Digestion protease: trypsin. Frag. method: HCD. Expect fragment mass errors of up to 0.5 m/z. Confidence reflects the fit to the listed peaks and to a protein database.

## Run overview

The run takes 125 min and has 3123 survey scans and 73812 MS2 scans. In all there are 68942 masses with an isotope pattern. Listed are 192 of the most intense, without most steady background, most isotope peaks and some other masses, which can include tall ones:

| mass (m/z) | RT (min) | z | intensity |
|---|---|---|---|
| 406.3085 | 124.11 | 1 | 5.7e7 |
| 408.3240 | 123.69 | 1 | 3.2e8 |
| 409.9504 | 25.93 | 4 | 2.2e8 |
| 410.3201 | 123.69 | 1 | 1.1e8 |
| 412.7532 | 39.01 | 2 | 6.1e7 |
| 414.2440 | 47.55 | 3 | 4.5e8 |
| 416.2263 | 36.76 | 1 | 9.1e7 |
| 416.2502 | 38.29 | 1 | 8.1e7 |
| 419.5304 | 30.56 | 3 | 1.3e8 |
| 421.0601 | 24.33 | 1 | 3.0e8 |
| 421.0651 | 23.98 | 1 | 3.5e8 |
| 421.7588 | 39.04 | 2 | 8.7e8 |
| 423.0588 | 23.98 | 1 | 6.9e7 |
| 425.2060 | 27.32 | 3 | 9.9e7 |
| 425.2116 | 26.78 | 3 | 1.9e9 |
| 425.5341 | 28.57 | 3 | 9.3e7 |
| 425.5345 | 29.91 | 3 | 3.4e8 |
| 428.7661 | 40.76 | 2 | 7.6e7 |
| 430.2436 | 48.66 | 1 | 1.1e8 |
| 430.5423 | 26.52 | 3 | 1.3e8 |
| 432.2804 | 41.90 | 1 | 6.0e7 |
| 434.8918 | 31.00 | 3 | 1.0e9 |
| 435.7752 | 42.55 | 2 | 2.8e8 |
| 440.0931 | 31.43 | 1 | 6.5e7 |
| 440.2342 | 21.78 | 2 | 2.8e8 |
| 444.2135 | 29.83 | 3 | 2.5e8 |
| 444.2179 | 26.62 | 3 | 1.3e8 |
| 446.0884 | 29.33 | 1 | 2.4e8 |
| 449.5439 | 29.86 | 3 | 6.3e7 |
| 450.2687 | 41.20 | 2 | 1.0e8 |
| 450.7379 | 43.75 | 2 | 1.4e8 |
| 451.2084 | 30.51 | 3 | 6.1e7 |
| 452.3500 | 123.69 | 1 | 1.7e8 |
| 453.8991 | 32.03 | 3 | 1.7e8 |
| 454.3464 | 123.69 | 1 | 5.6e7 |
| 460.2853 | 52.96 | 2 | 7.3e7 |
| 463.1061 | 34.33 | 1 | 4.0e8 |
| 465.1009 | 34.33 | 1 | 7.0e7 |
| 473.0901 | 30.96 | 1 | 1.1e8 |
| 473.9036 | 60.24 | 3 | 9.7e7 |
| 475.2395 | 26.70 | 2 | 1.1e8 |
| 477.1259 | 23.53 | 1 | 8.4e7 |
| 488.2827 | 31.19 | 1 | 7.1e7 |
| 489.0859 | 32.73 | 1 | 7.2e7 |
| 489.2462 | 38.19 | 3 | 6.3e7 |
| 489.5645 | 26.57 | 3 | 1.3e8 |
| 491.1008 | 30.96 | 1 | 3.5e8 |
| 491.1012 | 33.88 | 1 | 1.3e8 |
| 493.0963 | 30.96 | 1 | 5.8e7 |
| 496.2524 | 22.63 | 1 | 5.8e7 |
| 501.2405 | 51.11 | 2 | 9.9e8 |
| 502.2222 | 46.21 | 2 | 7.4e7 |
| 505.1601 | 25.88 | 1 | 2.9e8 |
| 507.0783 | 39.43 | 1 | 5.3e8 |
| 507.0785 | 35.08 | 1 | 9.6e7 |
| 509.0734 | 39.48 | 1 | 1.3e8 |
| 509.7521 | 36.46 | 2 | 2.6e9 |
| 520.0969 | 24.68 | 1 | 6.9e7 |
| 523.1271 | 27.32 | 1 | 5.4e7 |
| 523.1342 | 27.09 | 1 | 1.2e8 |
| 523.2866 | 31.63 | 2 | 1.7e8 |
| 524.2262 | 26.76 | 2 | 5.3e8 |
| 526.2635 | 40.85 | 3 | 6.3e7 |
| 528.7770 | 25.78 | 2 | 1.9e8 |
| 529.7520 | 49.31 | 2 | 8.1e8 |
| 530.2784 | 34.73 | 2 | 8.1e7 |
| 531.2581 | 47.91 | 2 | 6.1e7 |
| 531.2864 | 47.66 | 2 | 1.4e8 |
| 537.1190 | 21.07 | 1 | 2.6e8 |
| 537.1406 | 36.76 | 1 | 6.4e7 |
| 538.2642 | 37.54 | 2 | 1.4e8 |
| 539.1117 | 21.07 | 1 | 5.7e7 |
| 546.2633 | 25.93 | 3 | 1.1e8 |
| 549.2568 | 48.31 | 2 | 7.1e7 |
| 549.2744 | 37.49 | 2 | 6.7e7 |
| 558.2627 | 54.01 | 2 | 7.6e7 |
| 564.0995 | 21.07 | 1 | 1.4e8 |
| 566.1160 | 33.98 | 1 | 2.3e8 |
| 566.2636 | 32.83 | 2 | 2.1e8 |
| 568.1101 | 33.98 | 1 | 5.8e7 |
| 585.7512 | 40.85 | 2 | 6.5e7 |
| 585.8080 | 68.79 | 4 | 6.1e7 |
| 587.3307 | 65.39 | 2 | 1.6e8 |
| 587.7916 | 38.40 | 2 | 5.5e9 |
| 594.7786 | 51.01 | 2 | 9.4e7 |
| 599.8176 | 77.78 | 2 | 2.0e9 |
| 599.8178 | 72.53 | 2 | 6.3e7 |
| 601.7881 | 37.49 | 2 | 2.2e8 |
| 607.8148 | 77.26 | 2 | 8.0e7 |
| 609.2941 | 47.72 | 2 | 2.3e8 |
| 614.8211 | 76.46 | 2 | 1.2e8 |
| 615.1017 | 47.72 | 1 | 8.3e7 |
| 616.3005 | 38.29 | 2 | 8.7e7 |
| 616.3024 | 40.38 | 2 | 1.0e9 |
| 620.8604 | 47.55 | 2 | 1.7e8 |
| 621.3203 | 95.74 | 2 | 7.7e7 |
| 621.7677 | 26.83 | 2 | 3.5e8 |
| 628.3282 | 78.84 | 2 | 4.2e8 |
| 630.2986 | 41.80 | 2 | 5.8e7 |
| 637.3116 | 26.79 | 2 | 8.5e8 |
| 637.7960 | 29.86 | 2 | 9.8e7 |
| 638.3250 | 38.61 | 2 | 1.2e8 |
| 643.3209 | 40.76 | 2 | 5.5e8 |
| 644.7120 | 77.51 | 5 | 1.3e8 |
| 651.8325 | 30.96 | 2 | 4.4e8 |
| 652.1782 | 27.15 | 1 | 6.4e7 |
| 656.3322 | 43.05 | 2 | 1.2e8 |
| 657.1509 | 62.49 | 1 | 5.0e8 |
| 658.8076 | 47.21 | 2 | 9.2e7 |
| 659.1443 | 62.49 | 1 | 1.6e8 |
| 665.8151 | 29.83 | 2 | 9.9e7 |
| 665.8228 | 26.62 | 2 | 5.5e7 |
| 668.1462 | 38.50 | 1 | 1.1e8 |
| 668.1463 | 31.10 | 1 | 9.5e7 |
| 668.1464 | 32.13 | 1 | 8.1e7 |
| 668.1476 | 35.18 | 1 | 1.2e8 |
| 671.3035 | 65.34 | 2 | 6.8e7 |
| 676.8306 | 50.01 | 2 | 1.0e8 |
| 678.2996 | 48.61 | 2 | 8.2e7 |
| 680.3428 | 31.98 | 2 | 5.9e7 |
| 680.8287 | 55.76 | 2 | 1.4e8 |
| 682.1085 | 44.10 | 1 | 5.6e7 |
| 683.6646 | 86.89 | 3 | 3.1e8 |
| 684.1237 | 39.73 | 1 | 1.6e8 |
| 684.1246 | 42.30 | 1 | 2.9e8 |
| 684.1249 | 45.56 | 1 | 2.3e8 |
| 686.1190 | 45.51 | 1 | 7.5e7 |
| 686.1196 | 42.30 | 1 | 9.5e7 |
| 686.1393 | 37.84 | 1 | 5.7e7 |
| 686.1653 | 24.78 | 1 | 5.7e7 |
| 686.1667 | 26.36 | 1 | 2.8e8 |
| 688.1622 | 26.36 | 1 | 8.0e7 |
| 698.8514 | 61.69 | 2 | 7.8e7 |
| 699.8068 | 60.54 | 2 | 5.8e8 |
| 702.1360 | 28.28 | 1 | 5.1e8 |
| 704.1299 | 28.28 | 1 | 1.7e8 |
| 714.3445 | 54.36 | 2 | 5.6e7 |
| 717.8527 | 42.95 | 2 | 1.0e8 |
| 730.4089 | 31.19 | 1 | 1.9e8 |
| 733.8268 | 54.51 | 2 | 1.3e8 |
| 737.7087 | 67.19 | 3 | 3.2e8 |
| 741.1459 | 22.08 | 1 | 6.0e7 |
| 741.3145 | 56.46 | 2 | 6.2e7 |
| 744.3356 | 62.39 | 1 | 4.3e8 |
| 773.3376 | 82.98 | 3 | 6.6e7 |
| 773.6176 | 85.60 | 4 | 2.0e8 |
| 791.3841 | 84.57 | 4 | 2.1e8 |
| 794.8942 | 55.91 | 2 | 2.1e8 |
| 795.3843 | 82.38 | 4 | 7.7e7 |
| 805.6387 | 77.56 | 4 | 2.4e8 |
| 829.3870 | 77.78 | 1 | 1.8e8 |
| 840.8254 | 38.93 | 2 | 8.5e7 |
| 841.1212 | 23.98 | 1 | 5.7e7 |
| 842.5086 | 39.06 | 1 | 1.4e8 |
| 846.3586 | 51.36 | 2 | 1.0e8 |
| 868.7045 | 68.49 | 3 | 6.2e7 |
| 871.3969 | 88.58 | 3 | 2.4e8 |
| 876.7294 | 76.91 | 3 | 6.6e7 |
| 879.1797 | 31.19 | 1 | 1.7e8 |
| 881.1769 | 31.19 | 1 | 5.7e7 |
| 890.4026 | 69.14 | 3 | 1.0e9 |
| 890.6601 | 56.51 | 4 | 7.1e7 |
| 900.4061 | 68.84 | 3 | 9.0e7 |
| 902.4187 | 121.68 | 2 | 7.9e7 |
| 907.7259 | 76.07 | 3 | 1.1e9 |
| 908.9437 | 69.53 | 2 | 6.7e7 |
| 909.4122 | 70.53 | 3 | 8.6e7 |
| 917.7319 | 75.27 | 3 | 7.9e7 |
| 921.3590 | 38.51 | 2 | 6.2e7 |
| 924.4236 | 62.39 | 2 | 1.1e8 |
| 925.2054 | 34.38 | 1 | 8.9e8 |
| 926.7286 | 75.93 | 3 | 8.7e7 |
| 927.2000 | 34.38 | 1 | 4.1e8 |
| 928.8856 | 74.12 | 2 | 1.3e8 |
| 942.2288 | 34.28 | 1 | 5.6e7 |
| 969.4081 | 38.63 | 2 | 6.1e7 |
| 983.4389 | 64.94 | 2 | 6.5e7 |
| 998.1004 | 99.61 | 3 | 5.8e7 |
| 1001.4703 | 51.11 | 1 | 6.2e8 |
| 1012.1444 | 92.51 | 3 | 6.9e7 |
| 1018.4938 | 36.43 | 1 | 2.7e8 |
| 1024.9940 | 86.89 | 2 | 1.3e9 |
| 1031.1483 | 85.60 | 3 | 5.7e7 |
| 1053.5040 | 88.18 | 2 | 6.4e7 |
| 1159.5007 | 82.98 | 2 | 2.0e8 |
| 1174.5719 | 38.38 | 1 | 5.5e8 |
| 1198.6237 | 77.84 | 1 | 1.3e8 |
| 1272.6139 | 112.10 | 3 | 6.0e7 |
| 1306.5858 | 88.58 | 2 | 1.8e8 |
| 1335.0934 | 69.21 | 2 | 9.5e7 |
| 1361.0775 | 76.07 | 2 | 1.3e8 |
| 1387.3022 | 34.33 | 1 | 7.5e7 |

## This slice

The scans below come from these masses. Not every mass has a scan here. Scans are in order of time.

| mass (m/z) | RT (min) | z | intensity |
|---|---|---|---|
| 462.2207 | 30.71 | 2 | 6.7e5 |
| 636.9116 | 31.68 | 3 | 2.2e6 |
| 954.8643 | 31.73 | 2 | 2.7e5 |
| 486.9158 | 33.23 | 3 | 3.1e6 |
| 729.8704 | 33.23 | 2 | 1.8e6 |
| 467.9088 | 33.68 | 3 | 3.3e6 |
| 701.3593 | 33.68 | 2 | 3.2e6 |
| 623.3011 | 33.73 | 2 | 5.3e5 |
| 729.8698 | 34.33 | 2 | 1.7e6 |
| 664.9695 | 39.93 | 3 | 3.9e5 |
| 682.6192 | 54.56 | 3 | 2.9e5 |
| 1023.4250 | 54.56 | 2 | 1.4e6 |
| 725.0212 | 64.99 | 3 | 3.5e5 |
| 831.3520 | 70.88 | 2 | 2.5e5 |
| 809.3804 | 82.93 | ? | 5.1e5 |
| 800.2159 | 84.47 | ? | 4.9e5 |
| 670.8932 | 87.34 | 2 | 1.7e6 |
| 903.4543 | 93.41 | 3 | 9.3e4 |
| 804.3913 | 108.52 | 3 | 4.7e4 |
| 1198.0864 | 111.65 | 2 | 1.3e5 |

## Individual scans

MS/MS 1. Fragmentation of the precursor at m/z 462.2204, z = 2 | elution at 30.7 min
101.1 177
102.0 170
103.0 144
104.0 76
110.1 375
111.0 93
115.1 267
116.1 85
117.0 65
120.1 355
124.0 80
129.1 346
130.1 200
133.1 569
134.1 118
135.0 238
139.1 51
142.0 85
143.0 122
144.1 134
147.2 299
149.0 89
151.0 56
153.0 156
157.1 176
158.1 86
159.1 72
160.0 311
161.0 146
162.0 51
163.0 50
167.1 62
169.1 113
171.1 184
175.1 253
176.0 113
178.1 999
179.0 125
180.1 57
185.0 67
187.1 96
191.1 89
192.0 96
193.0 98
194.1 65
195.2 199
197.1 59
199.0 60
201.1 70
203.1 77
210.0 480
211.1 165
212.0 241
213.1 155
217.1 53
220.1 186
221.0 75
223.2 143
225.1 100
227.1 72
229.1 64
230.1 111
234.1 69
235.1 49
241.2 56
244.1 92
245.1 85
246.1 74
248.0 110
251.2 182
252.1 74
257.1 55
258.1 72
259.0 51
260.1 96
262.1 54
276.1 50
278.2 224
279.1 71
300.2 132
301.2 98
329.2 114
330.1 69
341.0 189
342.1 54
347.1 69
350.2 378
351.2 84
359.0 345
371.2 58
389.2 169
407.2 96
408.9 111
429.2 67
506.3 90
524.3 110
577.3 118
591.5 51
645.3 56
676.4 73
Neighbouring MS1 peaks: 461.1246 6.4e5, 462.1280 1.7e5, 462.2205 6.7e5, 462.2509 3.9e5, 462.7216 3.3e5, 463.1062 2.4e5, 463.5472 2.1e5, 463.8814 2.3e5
Interpretation: C(cam)SVAVEMK (prob. 90%)
Ion assignments: 133.1 a1; 129.1 y1-18; 147.2 y1; 278.2 y2; 220.1 a2; 577.3 y5; 329.2 b3-18; 230.1 b2-18; 248.0 b2; 260.1 y2-18; 407.2 y3; 506.3 y4; 676.4 y6; 347.1 b3

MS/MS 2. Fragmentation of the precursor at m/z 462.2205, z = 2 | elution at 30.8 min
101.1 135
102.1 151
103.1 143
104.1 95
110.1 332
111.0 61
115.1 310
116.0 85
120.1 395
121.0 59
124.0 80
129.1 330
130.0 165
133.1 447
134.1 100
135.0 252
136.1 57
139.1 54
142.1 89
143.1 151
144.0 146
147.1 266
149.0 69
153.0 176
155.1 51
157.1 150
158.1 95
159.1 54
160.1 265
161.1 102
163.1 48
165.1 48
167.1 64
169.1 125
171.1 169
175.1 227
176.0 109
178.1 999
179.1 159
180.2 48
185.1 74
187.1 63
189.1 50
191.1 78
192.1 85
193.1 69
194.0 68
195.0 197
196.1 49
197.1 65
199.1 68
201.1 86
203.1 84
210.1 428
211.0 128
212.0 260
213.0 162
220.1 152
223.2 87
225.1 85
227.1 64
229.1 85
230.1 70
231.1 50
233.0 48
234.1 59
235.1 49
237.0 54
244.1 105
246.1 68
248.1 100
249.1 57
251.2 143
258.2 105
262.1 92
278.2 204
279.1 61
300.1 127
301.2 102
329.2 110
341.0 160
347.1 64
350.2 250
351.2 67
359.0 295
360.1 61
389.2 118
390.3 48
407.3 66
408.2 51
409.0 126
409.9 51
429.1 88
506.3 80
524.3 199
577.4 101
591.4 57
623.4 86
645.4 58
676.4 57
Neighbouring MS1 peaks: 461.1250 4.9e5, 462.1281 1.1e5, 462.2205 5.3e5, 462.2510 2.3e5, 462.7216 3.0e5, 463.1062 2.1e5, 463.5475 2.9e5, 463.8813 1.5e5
The same precursor as scan 1 and at about the same time. Shared peaks include scan 1's b2, b3, y1, y2, y3, y4, y5 and y6.
Interpretation: C(cam)SVAVEMK (prob. 90%)
Ion assignments: 133.1 a1; 129.1 y1-18; 147.1 y1; 278.2 y2; 220.1 a2; 329.2 b3-18; 577.4 y5; 248.1 b2; 506.3 y4; 407.3 y3; 347.1 b3; 676.4 y6

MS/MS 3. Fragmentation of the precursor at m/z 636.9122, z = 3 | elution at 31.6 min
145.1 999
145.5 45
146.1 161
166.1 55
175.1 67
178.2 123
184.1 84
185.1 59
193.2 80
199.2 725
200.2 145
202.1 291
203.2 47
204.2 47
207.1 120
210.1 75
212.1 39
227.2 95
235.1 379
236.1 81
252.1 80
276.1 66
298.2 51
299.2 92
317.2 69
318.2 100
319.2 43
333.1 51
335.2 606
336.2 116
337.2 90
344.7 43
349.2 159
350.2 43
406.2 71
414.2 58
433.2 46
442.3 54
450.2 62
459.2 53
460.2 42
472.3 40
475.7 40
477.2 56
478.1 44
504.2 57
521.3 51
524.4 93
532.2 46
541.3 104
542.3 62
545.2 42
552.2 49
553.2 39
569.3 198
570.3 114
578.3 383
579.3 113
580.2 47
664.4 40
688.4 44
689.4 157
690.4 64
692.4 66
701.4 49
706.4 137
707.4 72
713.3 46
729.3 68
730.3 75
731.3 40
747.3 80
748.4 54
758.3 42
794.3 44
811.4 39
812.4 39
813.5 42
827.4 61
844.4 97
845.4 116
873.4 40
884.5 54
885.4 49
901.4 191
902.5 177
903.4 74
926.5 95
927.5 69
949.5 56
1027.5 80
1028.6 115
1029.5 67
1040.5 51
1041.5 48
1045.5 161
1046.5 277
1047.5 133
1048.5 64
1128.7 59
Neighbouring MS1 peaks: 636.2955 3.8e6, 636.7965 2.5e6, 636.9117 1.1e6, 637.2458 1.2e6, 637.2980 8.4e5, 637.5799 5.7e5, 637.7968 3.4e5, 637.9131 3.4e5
Interpretation: FSC(cam)HC(cam)YQGYQGADC(cam)R (prob. 99%)
Ion assignments: 335.2 y2; 578.3 y5; 235.1 b2; 689.4 y11(2+) or y6-17; 706.4 y6; 207.1 a2; 579.3 y5 isotope; 318.2 y2-17; 926.5 y8; 707.4 y6 isotope; 927.5 y8 isotope; 175.1 y1; 692.4 b5; 450.2 y3; 1040.5 b8; 521.3 y4; 532.2 b4; 688.4 y6-18

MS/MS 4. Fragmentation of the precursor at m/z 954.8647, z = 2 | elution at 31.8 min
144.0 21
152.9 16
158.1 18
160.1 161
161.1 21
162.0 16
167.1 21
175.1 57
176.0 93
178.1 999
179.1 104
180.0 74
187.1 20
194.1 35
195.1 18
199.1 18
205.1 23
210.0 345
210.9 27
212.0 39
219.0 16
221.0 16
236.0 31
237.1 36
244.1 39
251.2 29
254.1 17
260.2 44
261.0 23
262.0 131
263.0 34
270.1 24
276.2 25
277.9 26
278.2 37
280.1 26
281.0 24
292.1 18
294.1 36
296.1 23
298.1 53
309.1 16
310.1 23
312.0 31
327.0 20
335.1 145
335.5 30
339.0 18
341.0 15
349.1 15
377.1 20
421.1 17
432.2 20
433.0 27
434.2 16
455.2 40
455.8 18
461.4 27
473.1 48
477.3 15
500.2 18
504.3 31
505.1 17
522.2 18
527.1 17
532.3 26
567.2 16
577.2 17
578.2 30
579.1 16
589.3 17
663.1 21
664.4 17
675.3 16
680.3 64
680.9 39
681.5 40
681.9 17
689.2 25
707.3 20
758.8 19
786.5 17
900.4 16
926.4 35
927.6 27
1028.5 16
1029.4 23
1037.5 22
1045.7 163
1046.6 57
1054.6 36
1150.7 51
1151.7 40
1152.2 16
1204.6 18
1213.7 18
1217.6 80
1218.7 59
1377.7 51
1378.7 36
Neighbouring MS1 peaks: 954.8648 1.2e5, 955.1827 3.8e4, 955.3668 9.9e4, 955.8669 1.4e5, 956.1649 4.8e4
The same neutral mass as scan 3, in a different charge state and at about the same time. Recurring here: that scan's b4, y1, y2, y5 and y8.
Interpretation: FSC(cam)HC(cam)YQGYQGADC(cam)R (prob. 90%)
Ion assignments: 335.1 y2; 1217.6 y10; 1218.7 y10 isotope; 175.1 y1; 1377.7 y11; 1378.7 y11 isotope; 1054.6 y9; 926.4 y8; 578.2 y5; 532.3 b4; 1037.5 y9-17

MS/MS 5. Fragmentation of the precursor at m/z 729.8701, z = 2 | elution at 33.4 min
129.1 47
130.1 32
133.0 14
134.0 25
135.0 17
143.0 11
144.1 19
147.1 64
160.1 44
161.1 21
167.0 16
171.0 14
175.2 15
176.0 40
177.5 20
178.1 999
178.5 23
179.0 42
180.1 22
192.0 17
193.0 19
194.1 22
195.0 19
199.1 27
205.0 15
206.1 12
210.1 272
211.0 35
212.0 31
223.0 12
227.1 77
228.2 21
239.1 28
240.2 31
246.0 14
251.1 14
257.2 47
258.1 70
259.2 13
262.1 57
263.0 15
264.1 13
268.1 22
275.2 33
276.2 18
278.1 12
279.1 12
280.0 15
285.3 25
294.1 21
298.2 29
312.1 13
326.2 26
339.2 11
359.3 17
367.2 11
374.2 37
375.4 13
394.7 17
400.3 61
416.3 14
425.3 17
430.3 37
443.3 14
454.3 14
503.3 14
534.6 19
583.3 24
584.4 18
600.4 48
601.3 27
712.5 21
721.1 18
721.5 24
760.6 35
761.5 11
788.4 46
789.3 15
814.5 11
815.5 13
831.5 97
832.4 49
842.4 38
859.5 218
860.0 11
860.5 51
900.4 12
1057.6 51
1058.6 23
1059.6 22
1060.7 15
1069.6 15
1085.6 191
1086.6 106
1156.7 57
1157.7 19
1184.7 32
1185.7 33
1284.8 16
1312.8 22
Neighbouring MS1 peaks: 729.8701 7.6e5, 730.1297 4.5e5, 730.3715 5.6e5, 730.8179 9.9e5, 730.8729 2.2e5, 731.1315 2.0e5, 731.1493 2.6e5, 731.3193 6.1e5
Interpretation: EEEVSVSVPEVQK (prob. 85%); else anything else (prob. 15%)
Ion assignments: 859.5 b8; 1085.6 b10; 1086.6 b10 isotope; 831.5 a8; 258.1 y2-17; 147.1 y1; 1156.7 a11; 1057.6 a10; 600.4 y5; 129.1 y1-18; 257.2 y2-18; 374.2 y3; 275.2 y2; 1184.7 b11; 583.3 y5-17; 375.4 y3 isotope

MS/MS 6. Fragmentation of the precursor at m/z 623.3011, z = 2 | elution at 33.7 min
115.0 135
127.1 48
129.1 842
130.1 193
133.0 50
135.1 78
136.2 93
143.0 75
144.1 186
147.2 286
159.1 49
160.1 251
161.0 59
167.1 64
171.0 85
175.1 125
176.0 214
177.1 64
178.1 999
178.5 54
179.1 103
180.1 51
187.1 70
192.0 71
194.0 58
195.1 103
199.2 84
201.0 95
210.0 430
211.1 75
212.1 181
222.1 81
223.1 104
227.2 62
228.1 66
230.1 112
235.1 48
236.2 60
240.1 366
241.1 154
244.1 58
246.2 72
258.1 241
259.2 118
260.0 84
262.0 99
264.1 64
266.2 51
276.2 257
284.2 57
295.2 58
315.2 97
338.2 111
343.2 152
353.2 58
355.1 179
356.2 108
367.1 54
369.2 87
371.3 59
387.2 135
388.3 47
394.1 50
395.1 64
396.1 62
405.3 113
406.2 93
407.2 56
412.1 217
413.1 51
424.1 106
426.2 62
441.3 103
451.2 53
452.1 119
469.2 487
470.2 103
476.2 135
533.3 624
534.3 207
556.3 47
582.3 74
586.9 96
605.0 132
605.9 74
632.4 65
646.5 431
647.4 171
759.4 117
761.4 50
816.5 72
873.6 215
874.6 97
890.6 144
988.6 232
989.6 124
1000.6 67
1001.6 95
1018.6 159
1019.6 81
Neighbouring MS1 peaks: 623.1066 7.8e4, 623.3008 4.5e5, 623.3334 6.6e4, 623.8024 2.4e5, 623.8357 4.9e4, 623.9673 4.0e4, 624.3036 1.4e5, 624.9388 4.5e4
Interpretation: EQDGGLIGAEEK (prob. 99%)
Ion assignments: 129.1 y1-18; 533.3 y5; 469.2 b5-18; 646.5 y6; 240.1 b2-18; 147.2 y1; 276.2 y2; 258.1 b2; 988.6 y10; 412.1 b4-18; 873.6 y9; 534.3 y5 isotope; 355.1 b3-18; 647.4 y6 isotope; 387.2 y3-18; 476.2 y4; 989.6 y10 isotope; 759.4 y7; 405.3 y3; 874.6 y9 isotope; 582.3 b6-18; 816.5 y8

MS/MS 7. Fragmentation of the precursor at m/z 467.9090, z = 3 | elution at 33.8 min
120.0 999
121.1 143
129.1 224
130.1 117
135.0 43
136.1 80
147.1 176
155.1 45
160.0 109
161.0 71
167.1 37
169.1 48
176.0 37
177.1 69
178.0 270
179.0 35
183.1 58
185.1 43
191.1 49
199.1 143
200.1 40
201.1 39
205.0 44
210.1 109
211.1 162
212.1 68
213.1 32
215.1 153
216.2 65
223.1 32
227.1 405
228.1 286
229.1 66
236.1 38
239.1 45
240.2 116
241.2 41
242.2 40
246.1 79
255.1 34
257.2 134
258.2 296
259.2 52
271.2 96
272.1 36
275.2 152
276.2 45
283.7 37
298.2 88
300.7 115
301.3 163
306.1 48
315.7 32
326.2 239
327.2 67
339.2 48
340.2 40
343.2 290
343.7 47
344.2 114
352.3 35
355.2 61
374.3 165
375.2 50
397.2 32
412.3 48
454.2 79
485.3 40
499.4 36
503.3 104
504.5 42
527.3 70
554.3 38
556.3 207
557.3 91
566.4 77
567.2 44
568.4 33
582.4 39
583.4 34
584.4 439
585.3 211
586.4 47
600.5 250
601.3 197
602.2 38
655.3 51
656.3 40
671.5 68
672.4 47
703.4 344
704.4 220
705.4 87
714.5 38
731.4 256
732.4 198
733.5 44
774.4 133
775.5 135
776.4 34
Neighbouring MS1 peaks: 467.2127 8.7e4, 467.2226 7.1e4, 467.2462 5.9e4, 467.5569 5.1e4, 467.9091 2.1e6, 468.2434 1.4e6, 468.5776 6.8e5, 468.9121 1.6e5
Interpretation: ARDPSGFAPEVQK (prob. 99%)
Ion assignments: 120.0 Imm-F; 584.4 b6; 258.2 y2-17; 343.2 b3; 731.4 b7; 600.5 y5; 326.2 b3-17; 129.1 y1-18; 585.3 b6 isotope; 147.1 y1; 374.3 y3; 211.1 b2-17; 275.2 y2; 257.2 y2-18; 300.7 y5(2+); 503.3 y4; 527.3 b5; 671.5 y6; 375.2 y3 isotope; 485.3 y4-18

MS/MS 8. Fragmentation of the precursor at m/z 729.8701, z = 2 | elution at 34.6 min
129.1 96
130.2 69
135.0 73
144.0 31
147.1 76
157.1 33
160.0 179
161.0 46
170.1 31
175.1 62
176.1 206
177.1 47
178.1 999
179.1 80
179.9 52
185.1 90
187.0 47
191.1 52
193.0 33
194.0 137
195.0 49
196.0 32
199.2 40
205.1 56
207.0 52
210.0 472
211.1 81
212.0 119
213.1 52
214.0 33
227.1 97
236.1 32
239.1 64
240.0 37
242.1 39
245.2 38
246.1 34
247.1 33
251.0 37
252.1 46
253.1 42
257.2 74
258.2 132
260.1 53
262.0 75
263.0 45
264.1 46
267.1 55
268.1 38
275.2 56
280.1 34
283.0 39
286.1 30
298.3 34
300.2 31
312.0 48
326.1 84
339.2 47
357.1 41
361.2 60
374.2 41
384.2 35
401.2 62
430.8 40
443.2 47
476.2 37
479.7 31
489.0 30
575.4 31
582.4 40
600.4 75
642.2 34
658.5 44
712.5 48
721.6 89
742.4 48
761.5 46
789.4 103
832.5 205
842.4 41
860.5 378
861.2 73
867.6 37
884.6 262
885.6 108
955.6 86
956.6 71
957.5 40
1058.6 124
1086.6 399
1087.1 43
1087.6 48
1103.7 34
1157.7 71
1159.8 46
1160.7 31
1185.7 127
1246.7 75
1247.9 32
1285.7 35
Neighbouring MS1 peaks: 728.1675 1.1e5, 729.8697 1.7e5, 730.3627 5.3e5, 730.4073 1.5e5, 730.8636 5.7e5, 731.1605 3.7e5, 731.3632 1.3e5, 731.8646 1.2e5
The same precursor as scan 5. The peaks in common include that scan's y1, y2, y3 and y5.
Interpretation: EEEVSVSVPEVQK (prob. 55%); else anything else (prob. 45%)
Ion assignments: 258.2 y2-17; 129.1 y1-18; 955.6 y9-17; 147.1 y1; 600.4 y5; 257.2 y2-18; 275.2 y2; 742.4 b7-18; 374.2 y3; 582.4 y5-18

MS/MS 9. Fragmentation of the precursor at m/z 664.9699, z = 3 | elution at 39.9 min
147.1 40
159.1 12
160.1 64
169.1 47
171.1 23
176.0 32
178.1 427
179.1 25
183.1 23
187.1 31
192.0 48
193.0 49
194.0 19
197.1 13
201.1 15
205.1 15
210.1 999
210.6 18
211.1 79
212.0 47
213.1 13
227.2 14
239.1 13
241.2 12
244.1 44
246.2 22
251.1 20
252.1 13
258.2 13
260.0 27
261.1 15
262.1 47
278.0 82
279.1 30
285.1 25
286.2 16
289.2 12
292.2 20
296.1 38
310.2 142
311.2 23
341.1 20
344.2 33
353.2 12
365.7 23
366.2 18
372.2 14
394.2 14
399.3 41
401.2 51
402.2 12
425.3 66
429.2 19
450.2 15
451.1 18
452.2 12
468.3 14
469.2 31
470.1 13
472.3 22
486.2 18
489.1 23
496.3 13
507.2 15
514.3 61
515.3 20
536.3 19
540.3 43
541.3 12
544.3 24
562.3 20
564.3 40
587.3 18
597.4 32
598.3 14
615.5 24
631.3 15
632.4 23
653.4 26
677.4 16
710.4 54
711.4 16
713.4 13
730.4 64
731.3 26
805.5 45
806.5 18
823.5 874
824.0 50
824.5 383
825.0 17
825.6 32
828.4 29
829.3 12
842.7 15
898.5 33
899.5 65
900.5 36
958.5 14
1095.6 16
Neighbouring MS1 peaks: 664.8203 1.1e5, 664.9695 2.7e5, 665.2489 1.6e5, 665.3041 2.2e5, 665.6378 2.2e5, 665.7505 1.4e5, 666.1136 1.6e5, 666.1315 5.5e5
Interpretation: FHPDTDDAPVPAPAGDQKD (prob. 70%); else anything else (prob. 30%)
Ion assignments: 899.5 b8; 730.4 y7; 262.1 y2; 900.5 b8 isotope; 898.5 y9; 828.4 b7; 731.3 y7 isotope; 285.1 b2; 544.3 y5-18; 562.3 y5; 829.3 b7 isotope

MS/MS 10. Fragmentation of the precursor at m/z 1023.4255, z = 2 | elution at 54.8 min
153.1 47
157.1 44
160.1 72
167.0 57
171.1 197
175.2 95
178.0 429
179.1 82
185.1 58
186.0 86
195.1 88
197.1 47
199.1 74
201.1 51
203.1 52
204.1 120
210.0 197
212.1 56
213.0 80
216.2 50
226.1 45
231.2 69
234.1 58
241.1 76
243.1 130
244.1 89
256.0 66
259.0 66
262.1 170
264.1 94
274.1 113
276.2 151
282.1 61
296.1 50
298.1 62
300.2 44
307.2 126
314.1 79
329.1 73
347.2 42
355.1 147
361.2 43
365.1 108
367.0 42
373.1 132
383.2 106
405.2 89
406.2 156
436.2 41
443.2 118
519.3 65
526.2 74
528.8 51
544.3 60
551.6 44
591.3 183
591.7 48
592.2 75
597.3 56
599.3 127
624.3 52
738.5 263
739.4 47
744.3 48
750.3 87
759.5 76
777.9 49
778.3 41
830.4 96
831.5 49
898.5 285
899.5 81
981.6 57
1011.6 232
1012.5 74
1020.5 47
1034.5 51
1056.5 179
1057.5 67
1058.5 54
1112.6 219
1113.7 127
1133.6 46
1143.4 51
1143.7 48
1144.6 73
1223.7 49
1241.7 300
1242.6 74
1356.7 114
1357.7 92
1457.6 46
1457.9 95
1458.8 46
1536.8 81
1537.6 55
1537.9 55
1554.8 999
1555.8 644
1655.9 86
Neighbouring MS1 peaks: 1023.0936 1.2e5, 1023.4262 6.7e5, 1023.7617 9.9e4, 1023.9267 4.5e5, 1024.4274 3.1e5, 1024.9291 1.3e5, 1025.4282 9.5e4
Interpretation: ETC(cam)TPTDETLC(cam)FGEETR (prob. 99%)
Ion assignments: 1554.8 y13; 1555.8 y13 isotope; 1241.7 y10; 898.5 y7; 738.5 y6; 1011.6 y8; 1112.6 y9; 591.3 y5; 276.2 y2; 1113.7 y9 isotope; 1356.7 y11; 175.2 y1; 1457.9 y12; 1357.7 y11 isotope; 405.2 y3; 1655.9 y14; 1536.8 y13-18; 899.5 y7 isotope; 1012.5 y8 isotope; 1242.6 y10 isotope; 231.2 b2; 1537.6 y13-18 isotope; 203.1 a2; 1223.7 y10-18; 739.4 y6 isotope; 1458.8 y12 isotope

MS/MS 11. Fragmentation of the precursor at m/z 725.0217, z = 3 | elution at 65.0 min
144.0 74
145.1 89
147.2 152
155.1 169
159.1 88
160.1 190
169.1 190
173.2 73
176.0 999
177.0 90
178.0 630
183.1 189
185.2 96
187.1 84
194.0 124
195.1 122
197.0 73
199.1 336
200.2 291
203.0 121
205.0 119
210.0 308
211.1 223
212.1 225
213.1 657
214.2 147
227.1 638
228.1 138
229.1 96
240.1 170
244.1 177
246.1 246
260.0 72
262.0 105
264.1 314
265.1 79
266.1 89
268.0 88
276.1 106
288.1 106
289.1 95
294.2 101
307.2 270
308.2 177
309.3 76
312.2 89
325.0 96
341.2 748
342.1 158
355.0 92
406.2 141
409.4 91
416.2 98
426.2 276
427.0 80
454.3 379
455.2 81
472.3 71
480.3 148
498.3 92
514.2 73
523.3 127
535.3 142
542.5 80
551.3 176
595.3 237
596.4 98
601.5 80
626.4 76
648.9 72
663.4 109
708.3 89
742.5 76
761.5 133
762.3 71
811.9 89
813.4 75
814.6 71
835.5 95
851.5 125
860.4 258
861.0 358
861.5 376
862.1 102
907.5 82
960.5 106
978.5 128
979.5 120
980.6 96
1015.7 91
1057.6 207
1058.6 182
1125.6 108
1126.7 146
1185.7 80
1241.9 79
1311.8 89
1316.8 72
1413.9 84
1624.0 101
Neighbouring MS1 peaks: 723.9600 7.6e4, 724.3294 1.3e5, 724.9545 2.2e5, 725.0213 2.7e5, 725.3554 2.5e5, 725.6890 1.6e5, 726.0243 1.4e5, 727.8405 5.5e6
Interpretation: PENLPPLTADFAEDKEVC(cam)K (prob. 99%)
Ion assignments: 341.2 b3; 227.1 b2; 454.3 b4; 199.1 a2; 426.2 a4; 307.2 y2; 860.4 y15(2+); 551.3 b5; 147.2 y1; 535.3 y4; 406.2 y3; 761.5 b7; 978.5 y8; 523.3 a5; 663.4 y5; 1125.6 y9; 960.5 y8-18; 1311.8 y11; 811.9 y14(2+); 907.5 y7; 455.2 b4 isotope; 762.3 b7 isotope

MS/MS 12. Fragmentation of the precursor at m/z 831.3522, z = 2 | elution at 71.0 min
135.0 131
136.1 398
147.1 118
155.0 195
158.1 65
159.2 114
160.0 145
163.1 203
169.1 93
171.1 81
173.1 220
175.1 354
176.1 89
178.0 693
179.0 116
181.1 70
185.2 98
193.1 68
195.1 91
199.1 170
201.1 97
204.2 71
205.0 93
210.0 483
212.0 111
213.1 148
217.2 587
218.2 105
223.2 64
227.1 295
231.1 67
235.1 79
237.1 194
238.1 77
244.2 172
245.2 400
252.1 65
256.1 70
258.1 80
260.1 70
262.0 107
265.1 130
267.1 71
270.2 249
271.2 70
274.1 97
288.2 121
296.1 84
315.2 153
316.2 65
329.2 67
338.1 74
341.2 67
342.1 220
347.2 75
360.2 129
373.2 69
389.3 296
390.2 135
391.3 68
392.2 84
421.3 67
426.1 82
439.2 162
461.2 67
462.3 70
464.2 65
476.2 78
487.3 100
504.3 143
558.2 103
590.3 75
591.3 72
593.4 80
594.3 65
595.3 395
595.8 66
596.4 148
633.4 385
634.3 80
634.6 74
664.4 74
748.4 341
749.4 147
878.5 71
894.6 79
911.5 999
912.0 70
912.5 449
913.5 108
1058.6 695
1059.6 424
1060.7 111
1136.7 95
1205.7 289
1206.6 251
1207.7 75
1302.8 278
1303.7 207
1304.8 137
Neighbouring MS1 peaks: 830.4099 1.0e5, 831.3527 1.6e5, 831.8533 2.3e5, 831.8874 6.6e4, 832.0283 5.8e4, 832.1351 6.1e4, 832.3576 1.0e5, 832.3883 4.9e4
Interpretation: EDDPFFYDEDTLR (prob. 99%)
Ion assignments: 911.5 y7; 1058.6 y8; 217.2 a2; 1059.6 y8 isotope; 245.2 b2; 136.1 Imm-Y; 633.4 y5; 175.1 y1; 748.4 y6; 389.3 y3; 227.1 b2-18; 1205.7 y9; 1302.8 y10; 1206.6 y9 isotope; 270.2 y2-18; 342.1 b3-18; 1303.7 y10 isotope; 439.2 b4-18; 749.4 y6 isotope; 504.3 y4; 360.2 b3; 288.2 y2; 487.3 y4-17; 634.3 y5 isotope; 158.1 y1-17

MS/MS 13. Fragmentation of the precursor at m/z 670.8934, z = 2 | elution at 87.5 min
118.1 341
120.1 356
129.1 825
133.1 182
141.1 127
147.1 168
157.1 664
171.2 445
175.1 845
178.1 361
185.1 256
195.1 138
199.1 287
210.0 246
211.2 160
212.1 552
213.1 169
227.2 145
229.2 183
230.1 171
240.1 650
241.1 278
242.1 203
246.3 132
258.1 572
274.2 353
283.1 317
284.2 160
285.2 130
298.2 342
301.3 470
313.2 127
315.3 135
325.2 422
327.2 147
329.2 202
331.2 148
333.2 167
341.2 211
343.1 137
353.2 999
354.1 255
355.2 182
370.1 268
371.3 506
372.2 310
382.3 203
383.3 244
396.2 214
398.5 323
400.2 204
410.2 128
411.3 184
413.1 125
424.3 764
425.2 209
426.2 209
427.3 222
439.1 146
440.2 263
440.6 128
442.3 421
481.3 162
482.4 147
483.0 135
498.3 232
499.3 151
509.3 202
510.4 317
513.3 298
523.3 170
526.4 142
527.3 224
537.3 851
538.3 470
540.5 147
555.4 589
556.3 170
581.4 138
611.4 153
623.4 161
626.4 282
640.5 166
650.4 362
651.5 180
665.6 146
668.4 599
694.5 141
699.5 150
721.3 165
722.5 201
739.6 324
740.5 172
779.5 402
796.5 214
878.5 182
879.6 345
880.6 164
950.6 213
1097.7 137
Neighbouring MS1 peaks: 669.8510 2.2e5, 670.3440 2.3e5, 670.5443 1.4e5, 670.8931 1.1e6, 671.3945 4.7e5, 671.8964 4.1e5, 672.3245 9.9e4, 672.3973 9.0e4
Interpretation: EQLALIAGTAVVGV (prob. 99%)
Ion assignments: 353.2 b3-18; 537.3 b5-18; 175.1 y2; 424.3 b4-18; 157.1 y2-18; 240.1 b2-18; 668.4 b6; 555.4 b5; 258.1 b2; 371.3 b3; 442.3 b4; 650.4 b6-18; 274.2 y3; 118.1 y1; 739.6 b7; 527.3 a5 or y6-18; 796.5 b8; 950.6 b10-18; 722.5 b7-17; 740.5 b7 isotope; 556.3 b5 isotope; 640.5 a6; 343.1 a3

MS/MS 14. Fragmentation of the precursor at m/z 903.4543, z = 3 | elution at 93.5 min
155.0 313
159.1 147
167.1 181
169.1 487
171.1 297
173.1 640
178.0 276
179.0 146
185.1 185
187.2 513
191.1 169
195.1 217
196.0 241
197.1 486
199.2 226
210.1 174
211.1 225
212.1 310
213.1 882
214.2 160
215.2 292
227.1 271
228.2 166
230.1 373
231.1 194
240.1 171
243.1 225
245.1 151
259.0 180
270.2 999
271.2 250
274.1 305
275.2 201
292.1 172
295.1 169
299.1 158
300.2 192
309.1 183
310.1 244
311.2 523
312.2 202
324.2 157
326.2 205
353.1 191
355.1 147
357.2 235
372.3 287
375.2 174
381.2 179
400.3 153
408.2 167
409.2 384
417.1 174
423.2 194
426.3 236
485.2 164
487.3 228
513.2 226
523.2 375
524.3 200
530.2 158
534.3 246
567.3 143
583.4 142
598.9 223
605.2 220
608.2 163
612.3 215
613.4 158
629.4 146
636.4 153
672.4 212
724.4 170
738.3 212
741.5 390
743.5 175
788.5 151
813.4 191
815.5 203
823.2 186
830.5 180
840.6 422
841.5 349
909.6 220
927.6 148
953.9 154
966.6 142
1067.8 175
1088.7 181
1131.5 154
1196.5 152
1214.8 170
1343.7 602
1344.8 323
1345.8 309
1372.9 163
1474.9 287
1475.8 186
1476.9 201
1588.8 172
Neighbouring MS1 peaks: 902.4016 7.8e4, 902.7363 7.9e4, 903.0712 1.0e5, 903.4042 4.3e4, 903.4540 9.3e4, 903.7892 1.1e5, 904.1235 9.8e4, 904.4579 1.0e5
Interpretation: IVYHVEVSGTEEMLLEQLPDPVNP (prob. 90%)
Ion assignments: 213.1 b2; 1343.7 b12; 311.2 y3-18; 840.6 b7; 741.5 b6; 230.1 y2; 1344.8 b12 isotope; 212.1 y2-18; 1474.9 b13; 426.3 y4; 513.2 b4; 909.6 b8-18; 612.3 b5; 672.4 b12(2+); 1475.8 b13 isotope; 185.1 a2; 1214.8 b11; 408.2 y4-18; 927.6 b8; 966.6 b9-18

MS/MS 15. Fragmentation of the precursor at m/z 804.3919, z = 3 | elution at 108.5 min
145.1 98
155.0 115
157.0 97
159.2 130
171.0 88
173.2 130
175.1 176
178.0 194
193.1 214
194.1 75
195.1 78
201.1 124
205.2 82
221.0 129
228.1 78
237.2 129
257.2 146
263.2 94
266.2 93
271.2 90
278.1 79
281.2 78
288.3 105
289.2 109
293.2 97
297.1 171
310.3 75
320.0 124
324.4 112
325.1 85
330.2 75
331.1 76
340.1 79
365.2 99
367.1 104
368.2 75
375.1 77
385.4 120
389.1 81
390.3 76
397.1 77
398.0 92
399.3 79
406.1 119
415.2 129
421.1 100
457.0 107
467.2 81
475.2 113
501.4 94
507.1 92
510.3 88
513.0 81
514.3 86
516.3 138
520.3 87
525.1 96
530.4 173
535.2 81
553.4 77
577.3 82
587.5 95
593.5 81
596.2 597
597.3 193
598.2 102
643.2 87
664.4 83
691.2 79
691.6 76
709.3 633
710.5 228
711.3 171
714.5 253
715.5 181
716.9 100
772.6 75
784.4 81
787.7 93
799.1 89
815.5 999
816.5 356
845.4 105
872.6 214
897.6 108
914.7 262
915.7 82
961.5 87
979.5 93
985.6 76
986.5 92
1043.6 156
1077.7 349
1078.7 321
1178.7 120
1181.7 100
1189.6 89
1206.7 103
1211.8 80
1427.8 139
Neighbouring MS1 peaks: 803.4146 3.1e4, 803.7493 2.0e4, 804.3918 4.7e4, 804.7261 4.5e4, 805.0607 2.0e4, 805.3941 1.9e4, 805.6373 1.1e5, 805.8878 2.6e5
Interpretation: (cam)-M(ox)DFELYLGYEYVTALQNLR (prob. 90%)
Ion assignments: 815.5 y7; 709.3 b5; 596.2 b4; 816.5 y7 isotope; 1077.7 y9; 914.7 y8; 714.5 y6; 710.5 b5 isotope; 872.6 b6; 597.3 b4 isotope; 175.1 y1; 530.4 y4; 897.6 y8-17; 288.3 y2; 1206.7 y10; 271.2 y2-17; 799.1 b12(2+); 1189.6 y10-17; 915.7 y8 isotope; 205.2 b1; 467.2 b3; 985.6 b7

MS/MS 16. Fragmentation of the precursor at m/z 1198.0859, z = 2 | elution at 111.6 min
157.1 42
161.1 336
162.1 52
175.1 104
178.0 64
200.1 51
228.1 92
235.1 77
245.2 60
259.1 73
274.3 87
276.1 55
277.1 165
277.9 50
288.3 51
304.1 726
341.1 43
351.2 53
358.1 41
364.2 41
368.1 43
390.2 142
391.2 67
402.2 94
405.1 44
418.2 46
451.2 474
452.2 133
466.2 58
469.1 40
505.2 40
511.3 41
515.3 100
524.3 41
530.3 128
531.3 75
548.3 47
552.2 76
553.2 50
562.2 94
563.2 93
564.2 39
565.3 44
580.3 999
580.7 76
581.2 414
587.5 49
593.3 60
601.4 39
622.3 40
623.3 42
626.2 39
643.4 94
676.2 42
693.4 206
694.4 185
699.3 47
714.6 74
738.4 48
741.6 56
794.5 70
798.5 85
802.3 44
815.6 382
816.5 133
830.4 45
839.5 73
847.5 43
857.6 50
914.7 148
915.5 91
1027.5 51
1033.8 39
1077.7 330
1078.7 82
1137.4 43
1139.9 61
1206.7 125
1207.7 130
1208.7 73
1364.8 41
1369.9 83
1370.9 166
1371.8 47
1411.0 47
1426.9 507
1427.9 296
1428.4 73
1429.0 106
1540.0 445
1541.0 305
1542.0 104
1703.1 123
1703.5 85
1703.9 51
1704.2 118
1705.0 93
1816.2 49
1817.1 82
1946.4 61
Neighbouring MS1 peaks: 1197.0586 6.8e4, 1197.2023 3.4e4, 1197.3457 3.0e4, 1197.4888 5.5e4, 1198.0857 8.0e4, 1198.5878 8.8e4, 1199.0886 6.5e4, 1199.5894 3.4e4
Compared with scan 15, the neutral mass is about 16.00 Da lighter. The peaks in common include that scan's y1, y2, y4, y6, y7, y8, y9 and y10. Shifted by that mass: scan 15's b3 to 451.2, b4 to 580.3, b5 to 693.4.
Interpretation: (cam)-MDFELYLGYEYVTALQNLR (prob. 60%); else MD(cam)FELYLGYEYVTALQNLR (prob. 5%); else M(cam)DFELYLGYEYVTALQNLR (prob. 5%); else anything else (prob. 30%)
These differ only in where the modification sits.
Ion assignments (top candidate): 580.3 b4; 304.1 b2; 1426.9 y12; 451.2 b3; 1540.0 y13; 815.6 y7; 161.1 a1; 1077.7 y9; 1541.0 y13 isotope; 1427.9 y12 isotope; 693.4 b5; 914.7 y8; 452.2 b3 isotope; 816.5 y7 isotope; 530.3 y4; 1206.7 y10; 1703.1 y14; 175.1 y1; 643.4 y5; 562.2 b4-18; 402.2 y3; 798.5 y7-17; 1369.9 y11; 1078.7 y9 isotope; 552.2 a4; 714.6 y6; 276.1 a2; 288.3 y2; 1816.2 y15; 157.1 y1-18

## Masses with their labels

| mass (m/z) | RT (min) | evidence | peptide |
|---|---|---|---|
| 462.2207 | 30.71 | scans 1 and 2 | C(cam)SVAVEMK |
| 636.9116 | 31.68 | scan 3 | FSC(cam)HC(cam)YQGYQGADC(cam)R |
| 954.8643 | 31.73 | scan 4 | FSC(cam)HC(cam)YQGYQGADC(cam)R |
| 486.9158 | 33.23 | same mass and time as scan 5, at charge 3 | EEEVSVSVPEVQK |
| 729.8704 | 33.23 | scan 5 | EEEVSVSVPEVQK |
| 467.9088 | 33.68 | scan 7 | ARDPSGFAPEVQK |
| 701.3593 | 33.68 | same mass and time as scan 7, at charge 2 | ARDPSGFAPEVQK |
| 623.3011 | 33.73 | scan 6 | EQDGGLIGAEEK |
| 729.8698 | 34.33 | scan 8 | EEEVSVSVPEVQK (uncertain) |
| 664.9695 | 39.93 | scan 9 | FHPDTDDAPVPAPAGDQKD (uncertain) |
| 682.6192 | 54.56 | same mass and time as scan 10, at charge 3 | ETC(cam)TPTDETLC(cam)FGEETR |
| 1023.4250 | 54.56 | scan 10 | ETC(cam)TPTDETLC(cam)FGEETR |
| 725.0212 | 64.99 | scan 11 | PENLPPLTADFAEDKEVC(cam)K |
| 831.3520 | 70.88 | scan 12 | EDDPFFYDEDTLR |
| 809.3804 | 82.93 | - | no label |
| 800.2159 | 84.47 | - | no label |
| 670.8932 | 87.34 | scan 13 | EQLALIAGTAVVGV |
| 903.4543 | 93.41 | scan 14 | IVYHVEVSGTEEMLLEQLPDPVNP |
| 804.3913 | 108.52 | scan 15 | (cam)-M(ox)DFELYLGYEYVTALQNLR |
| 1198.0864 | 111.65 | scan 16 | (cam)-MDFELYLGYEYVTALQNLR (uncertain) |